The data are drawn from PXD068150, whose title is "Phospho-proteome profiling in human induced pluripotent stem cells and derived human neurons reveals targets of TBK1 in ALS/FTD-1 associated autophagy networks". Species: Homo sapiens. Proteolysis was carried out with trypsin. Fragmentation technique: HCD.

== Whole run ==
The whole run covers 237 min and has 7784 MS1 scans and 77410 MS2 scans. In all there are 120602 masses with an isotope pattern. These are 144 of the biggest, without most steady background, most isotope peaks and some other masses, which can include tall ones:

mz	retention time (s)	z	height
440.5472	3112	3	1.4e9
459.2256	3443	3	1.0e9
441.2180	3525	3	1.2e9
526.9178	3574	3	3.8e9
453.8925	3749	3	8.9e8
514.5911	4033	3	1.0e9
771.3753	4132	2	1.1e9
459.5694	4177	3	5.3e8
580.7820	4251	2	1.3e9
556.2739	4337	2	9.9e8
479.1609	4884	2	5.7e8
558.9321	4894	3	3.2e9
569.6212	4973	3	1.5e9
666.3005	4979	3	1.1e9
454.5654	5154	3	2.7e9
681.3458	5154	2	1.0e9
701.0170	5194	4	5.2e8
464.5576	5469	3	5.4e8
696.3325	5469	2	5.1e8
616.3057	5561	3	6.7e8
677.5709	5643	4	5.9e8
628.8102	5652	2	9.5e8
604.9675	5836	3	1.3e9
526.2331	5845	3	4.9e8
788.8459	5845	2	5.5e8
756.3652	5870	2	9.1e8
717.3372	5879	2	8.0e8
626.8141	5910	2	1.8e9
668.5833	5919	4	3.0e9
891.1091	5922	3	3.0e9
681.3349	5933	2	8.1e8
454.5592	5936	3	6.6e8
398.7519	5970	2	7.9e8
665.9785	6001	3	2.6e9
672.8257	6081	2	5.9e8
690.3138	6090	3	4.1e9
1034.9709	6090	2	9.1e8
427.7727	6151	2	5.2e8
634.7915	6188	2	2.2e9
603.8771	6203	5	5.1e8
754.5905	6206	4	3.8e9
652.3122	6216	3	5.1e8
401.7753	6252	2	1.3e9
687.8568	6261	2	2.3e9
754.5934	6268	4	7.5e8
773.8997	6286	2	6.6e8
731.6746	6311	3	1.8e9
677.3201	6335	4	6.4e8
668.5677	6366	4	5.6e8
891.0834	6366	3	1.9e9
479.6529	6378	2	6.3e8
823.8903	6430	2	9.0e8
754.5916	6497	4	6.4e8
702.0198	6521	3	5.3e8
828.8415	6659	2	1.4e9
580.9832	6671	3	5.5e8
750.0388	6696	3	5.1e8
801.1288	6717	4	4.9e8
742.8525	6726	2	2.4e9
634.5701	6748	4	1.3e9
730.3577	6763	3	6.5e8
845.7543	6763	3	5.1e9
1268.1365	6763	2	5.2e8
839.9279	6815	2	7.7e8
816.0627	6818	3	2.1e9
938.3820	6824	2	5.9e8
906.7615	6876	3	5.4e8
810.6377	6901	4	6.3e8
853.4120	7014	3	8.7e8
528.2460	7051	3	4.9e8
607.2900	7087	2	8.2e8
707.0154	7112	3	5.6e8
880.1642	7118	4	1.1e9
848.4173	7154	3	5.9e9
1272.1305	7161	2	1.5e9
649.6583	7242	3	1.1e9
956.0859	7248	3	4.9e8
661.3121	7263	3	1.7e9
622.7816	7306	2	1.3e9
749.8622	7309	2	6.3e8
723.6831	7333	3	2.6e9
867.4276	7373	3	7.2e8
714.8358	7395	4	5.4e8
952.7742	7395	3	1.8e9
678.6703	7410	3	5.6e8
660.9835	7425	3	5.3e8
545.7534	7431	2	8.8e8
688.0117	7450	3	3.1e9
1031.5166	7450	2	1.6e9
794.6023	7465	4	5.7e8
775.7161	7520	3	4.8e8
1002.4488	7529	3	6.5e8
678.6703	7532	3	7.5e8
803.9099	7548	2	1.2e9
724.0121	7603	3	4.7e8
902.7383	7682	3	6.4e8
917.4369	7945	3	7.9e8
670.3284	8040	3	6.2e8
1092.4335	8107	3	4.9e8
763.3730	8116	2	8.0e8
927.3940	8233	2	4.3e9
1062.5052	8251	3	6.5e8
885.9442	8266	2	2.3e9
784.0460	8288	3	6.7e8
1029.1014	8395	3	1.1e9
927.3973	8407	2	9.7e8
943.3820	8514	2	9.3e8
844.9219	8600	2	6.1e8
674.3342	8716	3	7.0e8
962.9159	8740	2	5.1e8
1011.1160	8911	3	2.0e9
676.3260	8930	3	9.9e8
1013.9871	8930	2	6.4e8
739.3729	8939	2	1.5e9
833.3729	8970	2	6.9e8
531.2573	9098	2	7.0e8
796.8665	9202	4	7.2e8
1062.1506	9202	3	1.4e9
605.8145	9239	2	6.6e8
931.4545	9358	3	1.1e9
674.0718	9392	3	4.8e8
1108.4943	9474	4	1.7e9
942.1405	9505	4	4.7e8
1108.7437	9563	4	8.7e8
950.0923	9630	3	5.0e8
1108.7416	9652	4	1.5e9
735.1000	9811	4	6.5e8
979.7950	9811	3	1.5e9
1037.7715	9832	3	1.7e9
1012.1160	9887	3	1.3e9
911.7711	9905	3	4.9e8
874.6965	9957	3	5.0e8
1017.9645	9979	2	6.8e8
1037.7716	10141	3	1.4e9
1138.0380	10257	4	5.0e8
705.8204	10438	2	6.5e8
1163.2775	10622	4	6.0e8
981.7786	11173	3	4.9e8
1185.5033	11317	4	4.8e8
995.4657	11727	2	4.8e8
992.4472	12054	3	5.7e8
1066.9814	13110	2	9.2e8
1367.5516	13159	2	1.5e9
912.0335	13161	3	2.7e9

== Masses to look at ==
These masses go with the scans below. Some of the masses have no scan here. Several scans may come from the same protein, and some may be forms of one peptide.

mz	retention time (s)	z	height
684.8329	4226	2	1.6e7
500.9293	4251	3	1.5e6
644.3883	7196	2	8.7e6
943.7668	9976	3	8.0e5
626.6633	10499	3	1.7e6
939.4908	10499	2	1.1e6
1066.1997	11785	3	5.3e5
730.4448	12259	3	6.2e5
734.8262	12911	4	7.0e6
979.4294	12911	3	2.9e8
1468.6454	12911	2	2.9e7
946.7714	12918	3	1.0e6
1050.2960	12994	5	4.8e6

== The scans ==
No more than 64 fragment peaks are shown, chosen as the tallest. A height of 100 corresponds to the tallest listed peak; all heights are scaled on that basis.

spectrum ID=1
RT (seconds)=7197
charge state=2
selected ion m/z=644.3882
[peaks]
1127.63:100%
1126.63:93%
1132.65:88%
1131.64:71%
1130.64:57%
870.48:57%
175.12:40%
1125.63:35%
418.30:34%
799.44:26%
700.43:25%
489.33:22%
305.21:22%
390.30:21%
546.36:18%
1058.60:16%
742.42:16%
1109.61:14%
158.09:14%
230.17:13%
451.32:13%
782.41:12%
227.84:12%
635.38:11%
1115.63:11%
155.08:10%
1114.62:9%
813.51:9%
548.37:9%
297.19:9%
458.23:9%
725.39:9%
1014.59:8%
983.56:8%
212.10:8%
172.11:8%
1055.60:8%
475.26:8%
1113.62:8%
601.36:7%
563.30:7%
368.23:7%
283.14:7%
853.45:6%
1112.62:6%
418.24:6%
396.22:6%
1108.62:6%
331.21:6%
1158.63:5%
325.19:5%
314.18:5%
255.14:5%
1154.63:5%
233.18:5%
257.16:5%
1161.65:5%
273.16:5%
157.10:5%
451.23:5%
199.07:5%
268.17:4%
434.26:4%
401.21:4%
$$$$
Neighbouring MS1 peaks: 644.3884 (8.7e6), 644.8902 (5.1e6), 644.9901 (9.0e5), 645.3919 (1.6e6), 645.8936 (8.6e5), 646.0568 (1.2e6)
Explained peaks: {"175.12": "y1 +R", "331.21": "y3 +GV", "418.24": "y4 +S", "475.26": "y5 +G", "742.42": "y8 +PGL", "799.44": "y9 +G", "870.48": "y10 +A", "418.30": "b1 +(tmtpro)-I", "489.33": "b2 +A", "546.36": "b3 +G", "700.43": "b5 +PG", "813.51": "b6 +L", "1014.59": "b9 +GSG", "158.09": "y1-NH3", "257.16": "y2-NH3", "314.18": "y3-NH3", "401.21": "y4-NH3", "458.23": "y5-NH3", "725.39": "y8-NH3", "782.41": "y9-NH3", "853.45": "y10-NH3", "390.30": "a1", "635.38": "p-H2O^2+", "212.10": "internal GPG", "268.17": "internal PGL", "283.14": "internal AGPG", "325.19": "internal GPGL", "305.21": "tag ion"}
Candidate peptides:
1. (tmtpro)-IAGPGLGSGVR: 99%
Protein: Filamin-B (FLNB, O75369)

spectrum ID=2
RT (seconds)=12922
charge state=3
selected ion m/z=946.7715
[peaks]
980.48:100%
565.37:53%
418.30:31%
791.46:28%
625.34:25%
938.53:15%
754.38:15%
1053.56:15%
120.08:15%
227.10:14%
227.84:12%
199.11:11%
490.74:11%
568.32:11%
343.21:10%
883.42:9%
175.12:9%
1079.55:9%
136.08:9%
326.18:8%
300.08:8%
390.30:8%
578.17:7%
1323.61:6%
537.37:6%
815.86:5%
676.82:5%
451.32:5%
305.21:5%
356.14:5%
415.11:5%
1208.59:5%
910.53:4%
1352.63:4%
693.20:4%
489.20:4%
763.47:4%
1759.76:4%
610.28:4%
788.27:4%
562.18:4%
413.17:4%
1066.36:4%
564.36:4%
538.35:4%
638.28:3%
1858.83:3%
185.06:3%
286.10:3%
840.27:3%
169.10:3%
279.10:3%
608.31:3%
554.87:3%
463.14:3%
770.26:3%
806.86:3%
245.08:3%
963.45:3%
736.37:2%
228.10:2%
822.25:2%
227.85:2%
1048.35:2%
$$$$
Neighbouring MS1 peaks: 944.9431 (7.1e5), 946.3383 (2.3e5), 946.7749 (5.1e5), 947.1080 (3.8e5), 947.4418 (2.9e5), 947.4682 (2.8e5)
Explained peaks: {"175.12": "y1 +R", "343.21": "y3 +PA", "568.32": "y6 +PGA", "625.34": "y7 +G", "754.38": "y8 +E", "883.42": "y9 +E", "980.48": "y10 +P", "490.74": "y10^2+", "1079.55": "y11 +V", "1208.59": "y12 +E", "1323.61": "y13 +D", "418.30": "b1 +(tmtpro)-L", "565.37": "b2 +F", "791.46": "b4 +PE", "938.53": "b5 +F", "1053.56": "b6 +D", "1352.63": "b9 +DS(-h2o)D", "1759.76": "b12 +YDE", "1858.83": "b13 +V", "326.18": "y3-NH3", "608.31": "y7-NH3", "736.37": "y8-H2O", "963.45": "y10-NH3", "390.30": "a1", "537.37": "a2", "763.47": "a4", "910.53": "a5", "169.10": "internal AP", "185.06": "internal DS(-h2o)", "199.11": "internal PE-CO", "227.10": "internal PE", "245.08": "internal DE", "279.10": "internal DY", "300.08": "internal DDS(-h2o)", "356.14": "internal PEE", "413.17": "internal PEEG", "415.11": "internal DDS(-h2o)D", "463.14": "internal DS(-h2o)DY", "489.20": "internal PEFD", "120.08": "Imm-F", "136.08": "Imm-Y", "305.21": "tag ion"}
Candidate peptides:
1. (tmtpro)-LFPEFDDS(-h2o)DYDEVPEEGPGAPAR: 80%
2. (tmtpro)-LFPEFDD(-h2o)SDYDEVPEEGPGAPAR: 5%
3. (tmtpro)-LFPEFDDSD(-h2o)YDEVPEEGPGAPAR: 5%
The site of the modification is ambiguous.
Protein: Arf-GAP with Rho-GAP domain, ANK repeat and PH domain-containing protein 1 (ARAP1, Q96P48)

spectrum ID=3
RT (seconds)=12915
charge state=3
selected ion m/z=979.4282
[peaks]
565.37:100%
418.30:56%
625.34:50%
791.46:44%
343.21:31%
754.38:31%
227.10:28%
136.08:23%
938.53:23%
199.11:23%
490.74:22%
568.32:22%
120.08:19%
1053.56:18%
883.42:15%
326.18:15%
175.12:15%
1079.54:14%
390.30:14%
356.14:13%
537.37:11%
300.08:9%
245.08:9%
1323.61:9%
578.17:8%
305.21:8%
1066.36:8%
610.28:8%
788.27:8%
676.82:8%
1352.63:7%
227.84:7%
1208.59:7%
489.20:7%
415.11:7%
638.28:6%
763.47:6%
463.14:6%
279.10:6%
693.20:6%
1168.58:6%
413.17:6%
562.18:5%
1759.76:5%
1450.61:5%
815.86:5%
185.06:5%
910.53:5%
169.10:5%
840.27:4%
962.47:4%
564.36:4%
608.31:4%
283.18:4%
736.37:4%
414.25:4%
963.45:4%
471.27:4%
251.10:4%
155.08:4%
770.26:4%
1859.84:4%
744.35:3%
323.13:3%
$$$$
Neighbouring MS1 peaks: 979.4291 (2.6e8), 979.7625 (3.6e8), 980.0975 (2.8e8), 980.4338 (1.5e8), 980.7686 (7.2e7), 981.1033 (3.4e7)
Explained peaks: {"175.12": "y1 +R", "343.21": "y3 +PA", "414.25": "y4 +A", "471.27": "y5 +G", "568.32": "y6 +P", "625.34": "y7 +G", "754.38": "y8 +E", "883.42": "y9 +E", "490.74": "y10^2+ +P", "1079.54": "y11 +V", "1208.59": "y12 +E", "1323.61": "y13 +D", "418.30": "b1 +(tmtpro)-L", "565.37": "b2 +F", "791.46": "b4 +PE", "938.53": "b5 +F", "1053.56": "b6 +D", "1168.58": "b7 +D", "1450.61": "b9 +S(ph)D", "326.18": "y3-NH3", "608.31": "y7-NH3", "736.37": "y8-H2O", "962.47": "y10-H2O", "963.45": "y10-NH3", "1352.63": "b9-H3PO4", "1759.76": "b12-H3PO4", "390.30": "a1", "537.37": "a2", "763.47": "a4", "910.53": "a5", "155.08": "internal GP", "169.10": "internal AP", "199.11": "internal PE-CO", "227.10": "internal PE", "245.08": "internal DE", "251.10": "internal DY-CO", "279.10": "internal DY", "356.14": "internal PEE", "413.17": "internal PEEG", "489.20": "internal PEFD", "120.08": "Imm-F", "136.08": "Imm-Y", "305.21": "tag ion"}
Candidate peptides:
1. (tmtpro)-LFPEFDDS(ph)DYDEVPEEGPGAPAR: 99%
Protein: Arf-GAP with Rho-GAP domain, ANK repeat and PH domain-containing protein 1 (ARAP1, Q96P48)

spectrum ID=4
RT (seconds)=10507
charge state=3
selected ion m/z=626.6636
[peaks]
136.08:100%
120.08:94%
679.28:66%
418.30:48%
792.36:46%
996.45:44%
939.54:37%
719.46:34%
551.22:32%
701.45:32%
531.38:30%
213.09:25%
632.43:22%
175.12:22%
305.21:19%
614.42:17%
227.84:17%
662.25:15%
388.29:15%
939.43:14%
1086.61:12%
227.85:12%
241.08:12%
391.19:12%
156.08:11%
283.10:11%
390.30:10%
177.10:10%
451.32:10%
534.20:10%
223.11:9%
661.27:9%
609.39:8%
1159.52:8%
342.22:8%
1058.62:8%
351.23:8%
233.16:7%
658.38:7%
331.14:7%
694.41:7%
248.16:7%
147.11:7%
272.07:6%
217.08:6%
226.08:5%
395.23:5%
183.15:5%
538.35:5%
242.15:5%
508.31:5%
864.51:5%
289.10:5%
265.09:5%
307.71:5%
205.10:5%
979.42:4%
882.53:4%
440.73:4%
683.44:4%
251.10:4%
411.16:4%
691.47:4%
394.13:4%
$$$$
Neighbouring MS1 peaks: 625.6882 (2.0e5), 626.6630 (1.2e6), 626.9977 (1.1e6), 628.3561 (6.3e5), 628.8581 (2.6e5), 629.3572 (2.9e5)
Explained peaks: {"175.12": "y1 +R", "391.19": "y3 +SE", "551.22": "y4 +C(cam)", "679.28": "y5 +Q", "792.36": "y6 +I", "939.43": "y7 +F", "996.45": "y8 +G", "1159.52": "y9 +Y", "418.30": "b1 +(tmtpro)-L", "531.38": "b2 +L", "632.43": "b3 +T", "719.46": "b4 +S", "882.53": "b5 +Y", "939.54": "b6 +G", "1086.61": "b7 +F", "534.20": "y4-NH3", "661.27": "y5-H2O", "662.25": "y5-NH3", "331.14": "y5-H2O^2+", "979.42": "y8-NH3", "614.42": "b3-H2O", "701.45": "b4-H2O", "864.51": "b5-H2O", "390.30": "a1", "691.47": "a4", "1058.62": "a7", "177.10": "internal GF-CO", "205.10": "internal GF", "217.08": "internal SE", "223.11": "internal SY-CO", "242.15": "internal IQ", "251.10": "internal SY", "289.10": "internal QC(cam)", "120.08": "Imm-F", "136.08": "Imm-Y", "305.21": "tag ion"}
Candidate peptides:
1. (tmtpro)-LLTSYGFIQC(cam)SER: 99%
Protein: Cold shock domain-containing protein E1 (CSDE1, O75534)

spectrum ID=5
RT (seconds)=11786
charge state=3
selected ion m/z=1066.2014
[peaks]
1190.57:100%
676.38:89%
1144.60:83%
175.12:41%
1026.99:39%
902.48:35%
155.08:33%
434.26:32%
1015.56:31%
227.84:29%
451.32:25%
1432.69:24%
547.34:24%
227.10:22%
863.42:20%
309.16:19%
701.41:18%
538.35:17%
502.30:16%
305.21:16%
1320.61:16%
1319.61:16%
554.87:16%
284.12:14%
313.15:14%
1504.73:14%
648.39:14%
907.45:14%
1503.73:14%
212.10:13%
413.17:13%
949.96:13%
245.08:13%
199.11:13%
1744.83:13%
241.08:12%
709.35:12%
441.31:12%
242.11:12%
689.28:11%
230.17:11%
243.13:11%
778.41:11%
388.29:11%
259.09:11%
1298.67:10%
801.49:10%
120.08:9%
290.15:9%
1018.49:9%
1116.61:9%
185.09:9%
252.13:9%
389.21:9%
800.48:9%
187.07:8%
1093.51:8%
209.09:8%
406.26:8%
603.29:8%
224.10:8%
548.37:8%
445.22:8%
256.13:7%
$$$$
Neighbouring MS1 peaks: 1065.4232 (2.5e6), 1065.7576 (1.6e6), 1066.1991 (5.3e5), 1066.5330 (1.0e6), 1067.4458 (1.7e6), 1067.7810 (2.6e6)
Explained peaks: {"175.12": "y1 +R", "290.15": "y2 +D", "389.21": "y3 +V", "502.30": "y4 +I", "778.41": "y6 +FE", "907.45": "y7 +E", "1093.51": "y9 +GE", "1190.57": "y10 +P", "1319.61": "y11 +E", "1432.69": "y12 +L", "1503.73": "y13 +A", "1744.83": "y16 +PGS", "949.96": "y18^2+ +PG", "1026.99": "y20^2+ +PG", "434.26": "b1 +(tmtpro)-E", "547.34": "b2 +L", "676.38": "b3 +E", "902.48": "b5 +PE", "1015.56": "b6 +L", "1144.60": "b7 +E", "1298.67": "b9 +PG", "445.22": "y7-H2O^2+", "1018.49": "y8-H2O", "406.26": "a1", "648.39": "a3", "1116.61": "a7", "155.08": "internal PG", "187.07": "internal GE", "199.11": "internal EP-CO", "209.09": "internal EP-H2O", "212.10": "internal GPG", "224.10": "internal PGS-H2O", "227.10": "internal EP", "241.08": "internal EE-H2O", "242.11": "internal PGS", "243.13": "internal LE", "252.13": "internal PGP", "259.09": "internal EE", "284.12": "internal EPG", "309.16": "internal PGPG", "313.15": "internal PGSA", "413.17": "internal EPGE", "689.28": "internal PGEEFE", "120.08": "Imm-F", "305.21": "tag ion", "1320.61": "y11 13C", "1504.73": "y13 13C"}
Candidate peptides:
1. (tmtpro)-ELEPELEPGPGPGSALEPGEEFEIVDR: 99%
Protein: RUN and FYVE domain-containing protein 1 (RUFY1, Q96T51)

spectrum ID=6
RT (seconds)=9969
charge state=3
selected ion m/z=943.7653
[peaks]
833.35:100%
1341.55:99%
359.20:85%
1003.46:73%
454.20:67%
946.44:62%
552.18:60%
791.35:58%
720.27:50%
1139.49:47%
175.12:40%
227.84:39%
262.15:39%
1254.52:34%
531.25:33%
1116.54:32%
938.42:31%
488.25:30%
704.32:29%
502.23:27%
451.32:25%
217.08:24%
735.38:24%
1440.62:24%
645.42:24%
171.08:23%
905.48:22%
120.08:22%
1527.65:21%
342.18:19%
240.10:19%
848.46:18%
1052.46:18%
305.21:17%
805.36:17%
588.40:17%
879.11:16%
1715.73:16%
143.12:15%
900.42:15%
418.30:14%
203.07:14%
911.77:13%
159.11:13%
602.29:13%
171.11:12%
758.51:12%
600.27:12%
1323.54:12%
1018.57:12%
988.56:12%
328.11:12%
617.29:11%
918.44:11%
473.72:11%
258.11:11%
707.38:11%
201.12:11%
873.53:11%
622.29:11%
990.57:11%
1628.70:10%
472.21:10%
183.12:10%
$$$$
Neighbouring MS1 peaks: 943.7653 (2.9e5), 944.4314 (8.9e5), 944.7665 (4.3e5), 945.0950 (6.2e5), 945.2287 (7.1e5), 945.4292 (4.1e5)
Explained peaks: {"175.12": "y1 +R", "262.15": "y2 +S", "531.25": "y5 +PGD", "418.30": "b1 +(tmtpro)-L", "588.40": "b3 +GL", "645.42": "b4 +G", "758.51": "b5 +L", "873.53": "b6 +D", "988.56": "b7 +D", "600.27": "y6-H3PO4", "900.42": "y9-H3PO4", "305.21": "tag ion"}
Candidate peptides:
1. (tmtpro)-LGLGLDDESNNQQAAATQS(ph)PGDSR with an M+1 precursor: 85%
2. another sequence or form: 15%
Protein: Histone acetyltransferase p300 (EP300, Q09472)

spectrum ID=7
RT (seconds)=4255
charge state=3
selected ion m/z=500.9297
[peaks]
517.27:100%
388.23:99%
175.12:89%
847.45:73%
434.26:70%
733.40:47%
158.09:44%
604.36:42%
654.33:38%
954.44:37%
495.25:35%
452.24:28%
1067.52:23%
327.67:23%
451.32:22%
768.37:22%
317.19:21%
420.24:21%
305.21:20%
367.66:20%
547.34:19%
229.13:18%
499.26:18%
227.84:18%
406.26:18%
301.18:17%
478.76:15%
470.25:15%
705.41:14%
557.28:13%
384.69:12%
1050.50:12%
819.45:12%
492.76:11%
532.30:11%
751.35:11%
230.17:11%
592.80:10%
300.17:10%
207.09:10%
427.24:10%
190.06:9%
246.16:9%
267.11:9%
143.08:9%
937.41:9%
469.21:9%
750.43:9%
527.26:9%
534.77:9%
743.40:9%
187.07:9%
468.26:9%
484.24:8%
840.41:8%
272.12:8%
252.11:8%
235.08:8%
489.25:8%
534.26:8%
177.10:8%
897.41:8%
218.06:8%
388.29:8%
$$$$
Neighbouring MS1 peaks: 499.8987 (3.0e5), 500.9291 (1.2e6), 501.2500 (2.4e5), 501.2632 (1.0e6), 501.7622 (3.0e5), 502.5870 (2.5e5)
Explained peaks: {"175.12": "y1 +R", "246.16": "y2 +A", "317.19": "y3 +A", "388.23": "y4 +A", "517.27": "y5 +E", "654.33": "y6 +H", "327.67": "y6^2+", "768.37": "y7 +N", "384.69": "y7^2+", "897.41": "y8 +E", "954.44": "y9 +G", "1067.52": "y10 +I", "534.26": "y10^2+", "434.26": "b1 +(tmtpro)-E", "547.34": "b2 +I", "604.36": "b3 +G", "733.40": "b4 +E", "847.45": "b5 +N", "492.76": "b6^2+ +H", "557.28": "b7^2+ +E", "592.80": "b8^2+ +A", "158.09": "y1-NH3", "229.13": "y2-NH3", "300.17": "y3-NH3", "499.26": "y5-H2O", "751.35": "y7-NH3", "937.41": "y9-NH3", "469.21": "y9-NH3^2+", "1050.50": "y10-NH3", "484.24": "b6-NH3^2+", "406.26": "a1", "705.41": "a4", "819.45": "a5", "495.25": "p-NH3^3+", "143.08": "internal AA", "187.07": "internal GE", "252.11": "internal NH", "267.11": "internal HE", "272.12": "internal EAA", "305.21": "tag ion", "534.77": "y10^2+ 13C"}
Candidate peptides:
1. (tmtpro)-EIGENHEAAAR: 99%
Protein: Spatacsin (SPG11, Q96JI7)

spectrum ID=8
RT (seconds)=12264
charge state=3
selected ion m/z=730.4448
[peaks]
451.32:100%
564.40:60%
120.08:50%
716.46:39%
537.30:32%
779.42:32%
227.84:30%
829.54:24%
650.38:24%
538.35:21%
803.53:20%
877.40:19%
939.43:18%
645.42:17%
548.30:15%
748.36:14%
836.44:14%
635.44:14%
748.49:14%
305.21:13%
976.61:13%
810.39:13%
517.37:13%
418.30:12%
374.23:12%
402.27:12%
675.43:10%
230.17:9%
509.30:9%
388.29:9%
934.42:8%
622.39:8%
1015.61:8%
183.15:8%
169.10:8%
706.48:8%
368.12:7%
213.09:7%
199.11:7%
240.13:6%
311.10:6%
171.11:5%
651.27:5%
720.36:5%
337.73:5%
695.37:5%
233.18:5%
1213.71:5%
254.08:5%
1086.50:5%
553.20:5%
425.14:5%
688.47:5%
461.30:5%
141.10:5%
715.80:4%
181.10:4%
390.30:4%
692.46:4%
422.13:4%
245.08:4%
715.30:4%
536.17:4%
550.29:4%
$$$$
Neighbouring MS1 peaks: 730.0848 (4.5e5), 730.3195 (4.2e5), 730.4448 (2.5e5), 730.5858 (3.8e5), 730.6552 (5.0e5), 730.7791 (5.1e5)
Explained peaks: {"451.32": "y1 +K(tmtpro)", "564.40": "y2 +L", "635.44": "y3 +A", "706.48": "y4 +A", "803.53": "y5 +P", "402.27": "y5^2+", "1015.61": "y7 +PD", "1213.71": "y9 +PT", "418.30": "b1 +(tmtpro)-L", "517.37": "b2 +V", "645.42": "b3 +Q", "716.46": "b4 +A", "829.54": "b5 +I", "976.61": "b6 +F", "688.47": "y4-H2O", "390.30": "a1", "141.10": "internal PA-CO", "169.10": "internal PA", "171.11": "internal PT-CO", "181.10": "internal PT-H2O", "199.11": "internal PT", "213.09": "internal PD", "240.13": "internal PAA", "120.08": "Imm-F", "305.21": "tag ion"}
Candidate peptides:
1. (tmtpro)-LVQAIFPTPDPAALK(tmtpro): 99%
Protein: Histone acetyltransferase p300 (EP300, Q09472) (or a close relative)

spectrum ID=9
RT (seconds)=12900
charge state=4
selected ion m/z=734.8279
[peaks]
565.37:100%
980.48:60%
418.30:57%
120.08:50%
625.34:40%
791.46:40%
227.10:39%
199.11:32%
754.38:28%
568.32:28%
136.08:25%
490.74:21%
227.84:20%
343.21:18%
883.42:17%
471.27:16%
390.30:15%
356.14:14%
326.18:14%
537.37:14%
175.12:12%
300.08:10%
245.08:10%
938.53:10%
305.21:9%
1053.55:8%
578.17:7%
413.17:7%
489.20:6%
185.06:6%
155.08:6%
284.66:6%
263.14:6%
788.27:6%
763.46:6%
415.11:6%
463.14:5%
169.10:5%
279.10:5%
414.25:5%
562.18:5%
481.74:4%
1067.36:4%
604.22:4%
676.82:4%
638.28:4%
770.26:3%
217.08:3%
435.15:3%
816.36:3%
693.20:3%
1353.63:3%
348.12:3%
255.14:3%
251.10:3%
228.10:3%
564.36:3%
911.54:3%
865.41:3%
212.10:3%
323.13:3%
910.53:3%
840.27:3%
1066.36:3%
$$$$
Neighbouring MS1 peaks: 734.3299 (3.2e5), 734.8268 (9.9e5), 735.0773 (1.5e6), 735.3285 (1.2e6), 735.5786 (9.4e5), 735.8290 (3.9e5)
Same neutral mass as scan 3, at another charge and at about the same time. Recurring here: that scan's y3, y4, y5, y6, y7, y8, y9 and y10^2+.
Explained peaks: {"175.12": "y1 +R", "343.21": "y3 +PA", "414.25": "y4 +A", "471.27": "y5 +G", "568.32": "y6 +P", "284.66": "y6^2+", "625.34": "y7 +G", "754.38": "y8 +E", "883.42": "y9 +E", "980.48": "y10 +P", "490.74": "y10^2+", "418.30": "b1 +(tmtpro)-L", "565.37": "b2 +F", "791.46": "b4 +PE", "938.53": "b5 +F", "1053.55": "b6 +D", "326.18": "y3-NH3", "865.41": "y9-H2O", "481.74": "y10-H2O^2+", "390.30": "a1", "537.37": "a2", "763.46": "a4", "910.53": "a5", "155.08": "internal GP", "169.10": "internal AP", "199.11": "internal PE-CO", "212.10": "internal GPG", "217.08": "internal DE-CO", "227.10": "internal PE", "245.08": "internal DE", "251.10": "internal DY-CO", "279.10": "internal DY", "356.14": "internal PEE", "413.17": "internal PEEG", "489.20": "internal PEFD", "604.22": "internal PEFDD", "120.08": "Imm-F", "136.08": "Imm-Y", "305.21": "tag ion", "911.54": "a5 13C"}
Candidate peptides:
1. (tmtpro)-LFPEFDDS(ph)DYDEVPEEGPGAPAR: 95%
Protein: Arf-GAP with Rho-GAP domain, ANK repeat and PH domain-containing protein 1 (ARAP1, Q96P48)

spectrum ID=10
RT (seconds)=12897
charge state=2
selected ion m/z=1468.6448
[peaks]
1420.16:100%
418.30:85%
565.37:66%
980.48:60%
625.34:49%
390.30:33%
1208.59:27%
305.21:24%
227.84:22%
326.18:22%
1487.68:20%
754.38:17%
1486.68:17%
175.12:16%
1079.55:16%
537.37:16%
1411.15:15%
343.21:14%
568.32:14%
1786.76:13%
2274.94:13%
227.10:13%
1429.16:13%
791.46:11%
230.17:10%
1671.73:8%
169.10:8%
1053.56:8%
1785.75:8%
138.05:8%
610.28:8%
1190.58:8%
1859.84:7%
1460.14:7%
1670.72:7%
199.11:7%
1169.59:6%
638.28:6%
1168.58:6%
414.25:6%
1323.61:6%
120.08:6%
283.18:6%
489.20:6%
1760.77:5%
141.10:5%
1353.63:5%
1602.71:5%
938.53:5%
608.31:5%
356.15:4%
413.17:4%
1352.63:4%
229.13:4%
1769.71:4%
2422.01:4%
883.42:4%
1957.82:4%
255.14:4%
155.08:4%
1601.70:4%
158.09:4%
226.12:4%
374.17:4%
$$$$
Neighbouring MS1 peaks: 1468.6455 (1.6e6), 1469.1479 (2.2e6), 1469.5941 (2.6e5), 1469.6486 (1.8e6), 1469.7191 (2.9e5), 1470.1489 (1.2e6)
Same neutral mass as scan 9, at another charge and at about the same time. The peaks in common include scan 9's y1, y3, y4, y6, y7, y8, y9 and y10.
Explained peaks: {"175.12": "y1 +R", "343.21": "y3 +PA", "414.25": "y4 +A", "568.32": "y6 +PG", "625.34": "y7 +G", "754.38": "y8 +E", "883.42": "y9 +E", "980.48": "y10 +P", "1079.55": "y11 +V", "1208.59": "y12 +E", "1323.61": "y13 +D", "1486.68": "y14 +Y", "1601.70": "y15 +D", "418.30": "b1 +(tmtpro)-L", "565.37": "b2 +F", "791.46": "b4 +PE", "938.53": "b5 +F", "1053.56": "b6 +D", "1168.58": "b7 +D", "158.09": "y1-NH3", "229.13": "y2-NH3", "326.18": "y3-NH3", "608.31": "y7-NH3", "1190.58": "y12-H2O", "1670.72": "y16-H3PO4", "1785.75": "y17-H3PO4", "1352.63": "b9-H3PO4", "390.30": "a1", "537.37": "a2", "1460.14": "p-NH3^2+", "141.10": "internal AP-CO", "155.08": "internal GP", "169.10": "internal AP", "199.11": "internal PE-CO", "226.12": "internal PGA", "227.10": "internal PE", "356.15": "internal PEE", "374.17": "internal FPE", "413.17": "internal PEEG", "489.20": "internal PEFD", "120.08": "Imm-F", "305.21": "tag ion", "1169.59": "b7 13C", "1353.63": "b9-H3PO4 13C", "1487.68": "y14 13C", "1602.71": "y15 13C", "1671.73": "y16-H3PO4 13C", "1786.76": "y17-H3PO4 13C"}
Candidate peptides:
1. (tmtpro)-LFPEFDDS(ph)DYDEVPEEGPGAPAR: 99%
Protein: Arf-GAP with Rho-GAP domain, ANK repeat and PH domain-containing protein 1 (ARAP1, Q96P48)

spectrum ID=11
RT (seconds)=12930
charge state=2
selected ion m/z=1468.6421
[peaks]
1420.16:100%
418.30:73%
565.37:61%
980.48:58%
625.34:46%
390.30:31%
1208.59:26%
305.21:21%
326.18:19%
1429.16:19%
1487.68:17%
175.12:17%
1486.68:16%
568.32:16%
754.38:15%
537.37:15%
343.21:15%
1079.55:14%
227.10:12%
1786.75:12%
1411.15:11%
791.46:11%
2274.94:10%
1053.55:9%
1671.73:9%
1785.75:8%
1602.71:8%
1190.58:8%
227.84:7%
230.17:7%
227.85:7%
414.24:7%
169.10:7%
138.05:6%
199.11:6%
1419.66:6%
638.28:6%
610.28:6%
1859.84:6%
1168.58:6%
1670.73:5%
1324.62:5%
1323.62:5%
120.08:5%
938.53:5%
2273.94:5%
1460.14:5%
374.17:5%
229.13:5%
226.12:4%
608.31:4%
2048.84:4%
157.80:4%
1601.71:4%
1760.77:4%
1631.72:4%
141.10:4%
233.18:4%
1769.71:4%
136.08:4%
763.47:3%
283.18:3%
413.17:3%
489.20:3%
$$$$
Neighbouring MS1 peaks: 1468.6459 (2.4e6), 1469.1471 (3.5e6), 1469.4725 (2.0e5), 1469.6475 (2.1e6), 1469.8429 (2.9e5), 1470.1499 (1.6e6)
Same precursor as scan 10. The peaks in common include scan 10's y7, y8, y10, y11, y12, y13, y14 and y15.
Explained peaks: {"175.12": "y1 +R", "343.21": "y3 +PA", "414.24": "y4 +A", "568.32": "y6 +PG", "625.34": "y7 +G", "754.38": "y8 +E", "980.48": "y10 +PE", "1079.55": "y11 +V", "1208.59": "y12 +E", "1323.62": "y13 +D", "1486.68": "y14 +Y", "1601.71": "y15 +D", "418.30": "b1 +(tmtpro)-L", "565.37": "b2 +F", "791.46": "b4 +PE", "938.53": "b5 +F", "1053.55": "b6 +D", "1168.58": "b7 +D", "229.13": "y2-NH3", "326.18": "y3-NH3", "608.31": "y7-NH3", "1190.58": "y12-H2O", "1670.73": "y16-H3PO4", "1785.75": "y17-H3PO4", "2273.94": "y21-H3PO4", "390.30": "a1", "537.37": "a2", "763.47": "a4", "1419.66": "p-H3PO4^2+", "1460.14": "p-NH3^2+", "141.10": "internal AP-CO", "169.10": "internal AP", "199.11": "internal PE-CO", "226.12": "internal PGA", "227.10": "internal PE", "374.17": "internal FPE", "413.17": "internal PEEG", "489.20": "internal PEFD", "120.08": "Imm-F", "136.08": "Imm-Y", "305.21": "tag ion", "1324.62": "y13 13C", "1487.68": "y14 13C", "1602.71": "y15 13C", "1671.73": "y16-H3PO4 13C", "1786.75": "y17-H3PO4 13C", "2274.94": "y21-H3PO4 13C"}
Candidate peptides:
1. (tmtpro)-LFPEFDDS(ph)DYDEVPEEGPGAPAR: 99%
Protein: Arf-GAP with Rho-GAP domain, ANK repeat and PH domain-containing protein 1 (ARAP1, Q96P48)

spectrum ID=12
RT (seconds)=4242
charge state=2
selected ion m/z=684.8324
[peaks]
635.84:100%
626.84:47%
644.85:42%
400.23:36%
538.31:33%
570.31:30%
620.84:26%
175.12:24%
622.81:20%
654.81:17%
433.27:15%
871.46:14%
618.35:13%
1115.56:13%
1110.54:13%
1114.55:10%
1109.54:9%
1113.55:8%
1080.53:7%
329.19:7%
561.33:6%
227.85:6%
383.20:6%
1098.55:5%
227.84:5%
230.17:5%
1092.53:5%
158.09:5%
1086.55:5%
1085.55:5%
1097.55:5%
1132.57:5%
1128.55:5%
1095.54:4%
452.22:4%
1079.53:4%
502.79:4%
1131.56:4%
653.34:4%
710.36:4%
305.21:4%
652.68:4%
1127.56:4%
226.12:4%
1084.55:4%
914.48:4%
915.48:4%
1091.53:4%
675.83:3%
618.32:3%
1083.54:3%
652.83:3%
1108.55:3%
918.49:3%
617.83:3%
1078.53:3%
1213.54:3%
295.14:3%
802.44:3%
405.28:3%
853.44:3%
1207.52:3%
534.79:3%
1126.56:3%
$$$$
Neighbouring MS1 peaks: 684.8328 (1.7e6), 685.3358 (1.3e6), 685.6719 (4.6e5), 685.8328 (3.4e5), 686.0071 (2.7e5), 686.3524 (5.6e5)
Explained peaks: {"175.12": "y1 +R", "400.23": "y3 +PQ", "433.27": "b1 +(tmtpro)-Q", "561.33": "b2 +Q", "618.35": "b3 +G", "802.44": "b5 +PS", "158.09": "y1-NH3", "383.20": "y3-NH3", "653.34": "y6-H3PO4", "710.36": "y7-H3PO4", "871.46": "b6-H3PO4", "405.28": "a1", "635.84": "p-H3PO4^2+", "675.83": "p-H2O^2+", "305.21": "tag ion"}
Candidate peptides:
1. (tmtpro)-QQGPSS(ph)PQR: 98%
Protein: Mitogen-activated protein kinase-binding protein 1 (MAPKBP1, O60336)

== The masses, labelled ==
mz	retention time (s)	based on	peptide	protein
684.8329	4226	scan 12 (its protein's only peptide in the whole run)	(tmtpro)-QQGPSS(ph)PQR	MAPKBP1 (rests on one peptide)
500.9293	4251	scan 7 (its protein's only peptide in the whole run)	(tmtpro)-EIGENHEAAAR	SPG11 (rests on one peptide)
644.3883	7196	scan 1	(tmtpro)-IAGPGLGSGVR	FLNB
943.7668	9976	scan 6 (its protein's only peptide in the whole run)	(tmtpro)-LGLGLDDESNNQQAAATQS(ph)PGDSR with an M+1 precursor	EP300 (rests on one peptide)
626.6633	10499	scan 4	(tmtpro)-LLTSYGFIQC(cam)SER	CSDE1
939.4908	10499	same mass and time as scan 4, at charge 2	(tmtpro)-LLTSYGFIQC(cam)SER	CSDE1
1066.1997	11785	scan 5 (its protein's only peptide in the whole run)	(tmtpro)-ELEPELEPGPGPGSALEPGEEFEIVDR	RUFY1 (rests on one peptide)
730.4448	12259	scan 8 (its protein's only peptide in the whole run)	(tmtpro)-LVQAIFPTPDPAALK(tmtpro)	EP300 (or a close relative) (rests on one peptide)
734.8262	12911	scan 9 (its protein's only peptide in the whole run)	(tmtpro)-LFPEFDDS(ph)DYDEVPEEGPGAPAR	ARAP1 (rests on one peptide)
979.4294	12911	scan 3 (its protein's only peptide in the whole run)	(tmtpro)-LFPEFDDS(ph)DYDEVPEEGPGAPAR	ARAP1 (rests on one peptide)
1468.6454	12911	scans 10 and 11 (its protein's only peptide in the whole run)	(tmtpro)-LFPEFDDS(ph)DYDEVPEEGPGAPAR	ARAP1 (rests on one peptide)
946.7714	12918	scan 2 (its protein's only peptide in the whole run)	(tmtpro)-LFPEFDDS(-h2o)DYDEVPEEGPGAPAR (site uncertain)	ARAP1 (rests on one peptide)
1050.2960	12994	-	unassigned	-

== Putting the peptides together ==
- Scans 6 and 8: 2 peptides of Histone acetyltransferase p300 (EP300, Q09472). These scans cover residues 587-601 and 1708-1731 of its 2414 residues. 1 of the peptides could also come from a close relative.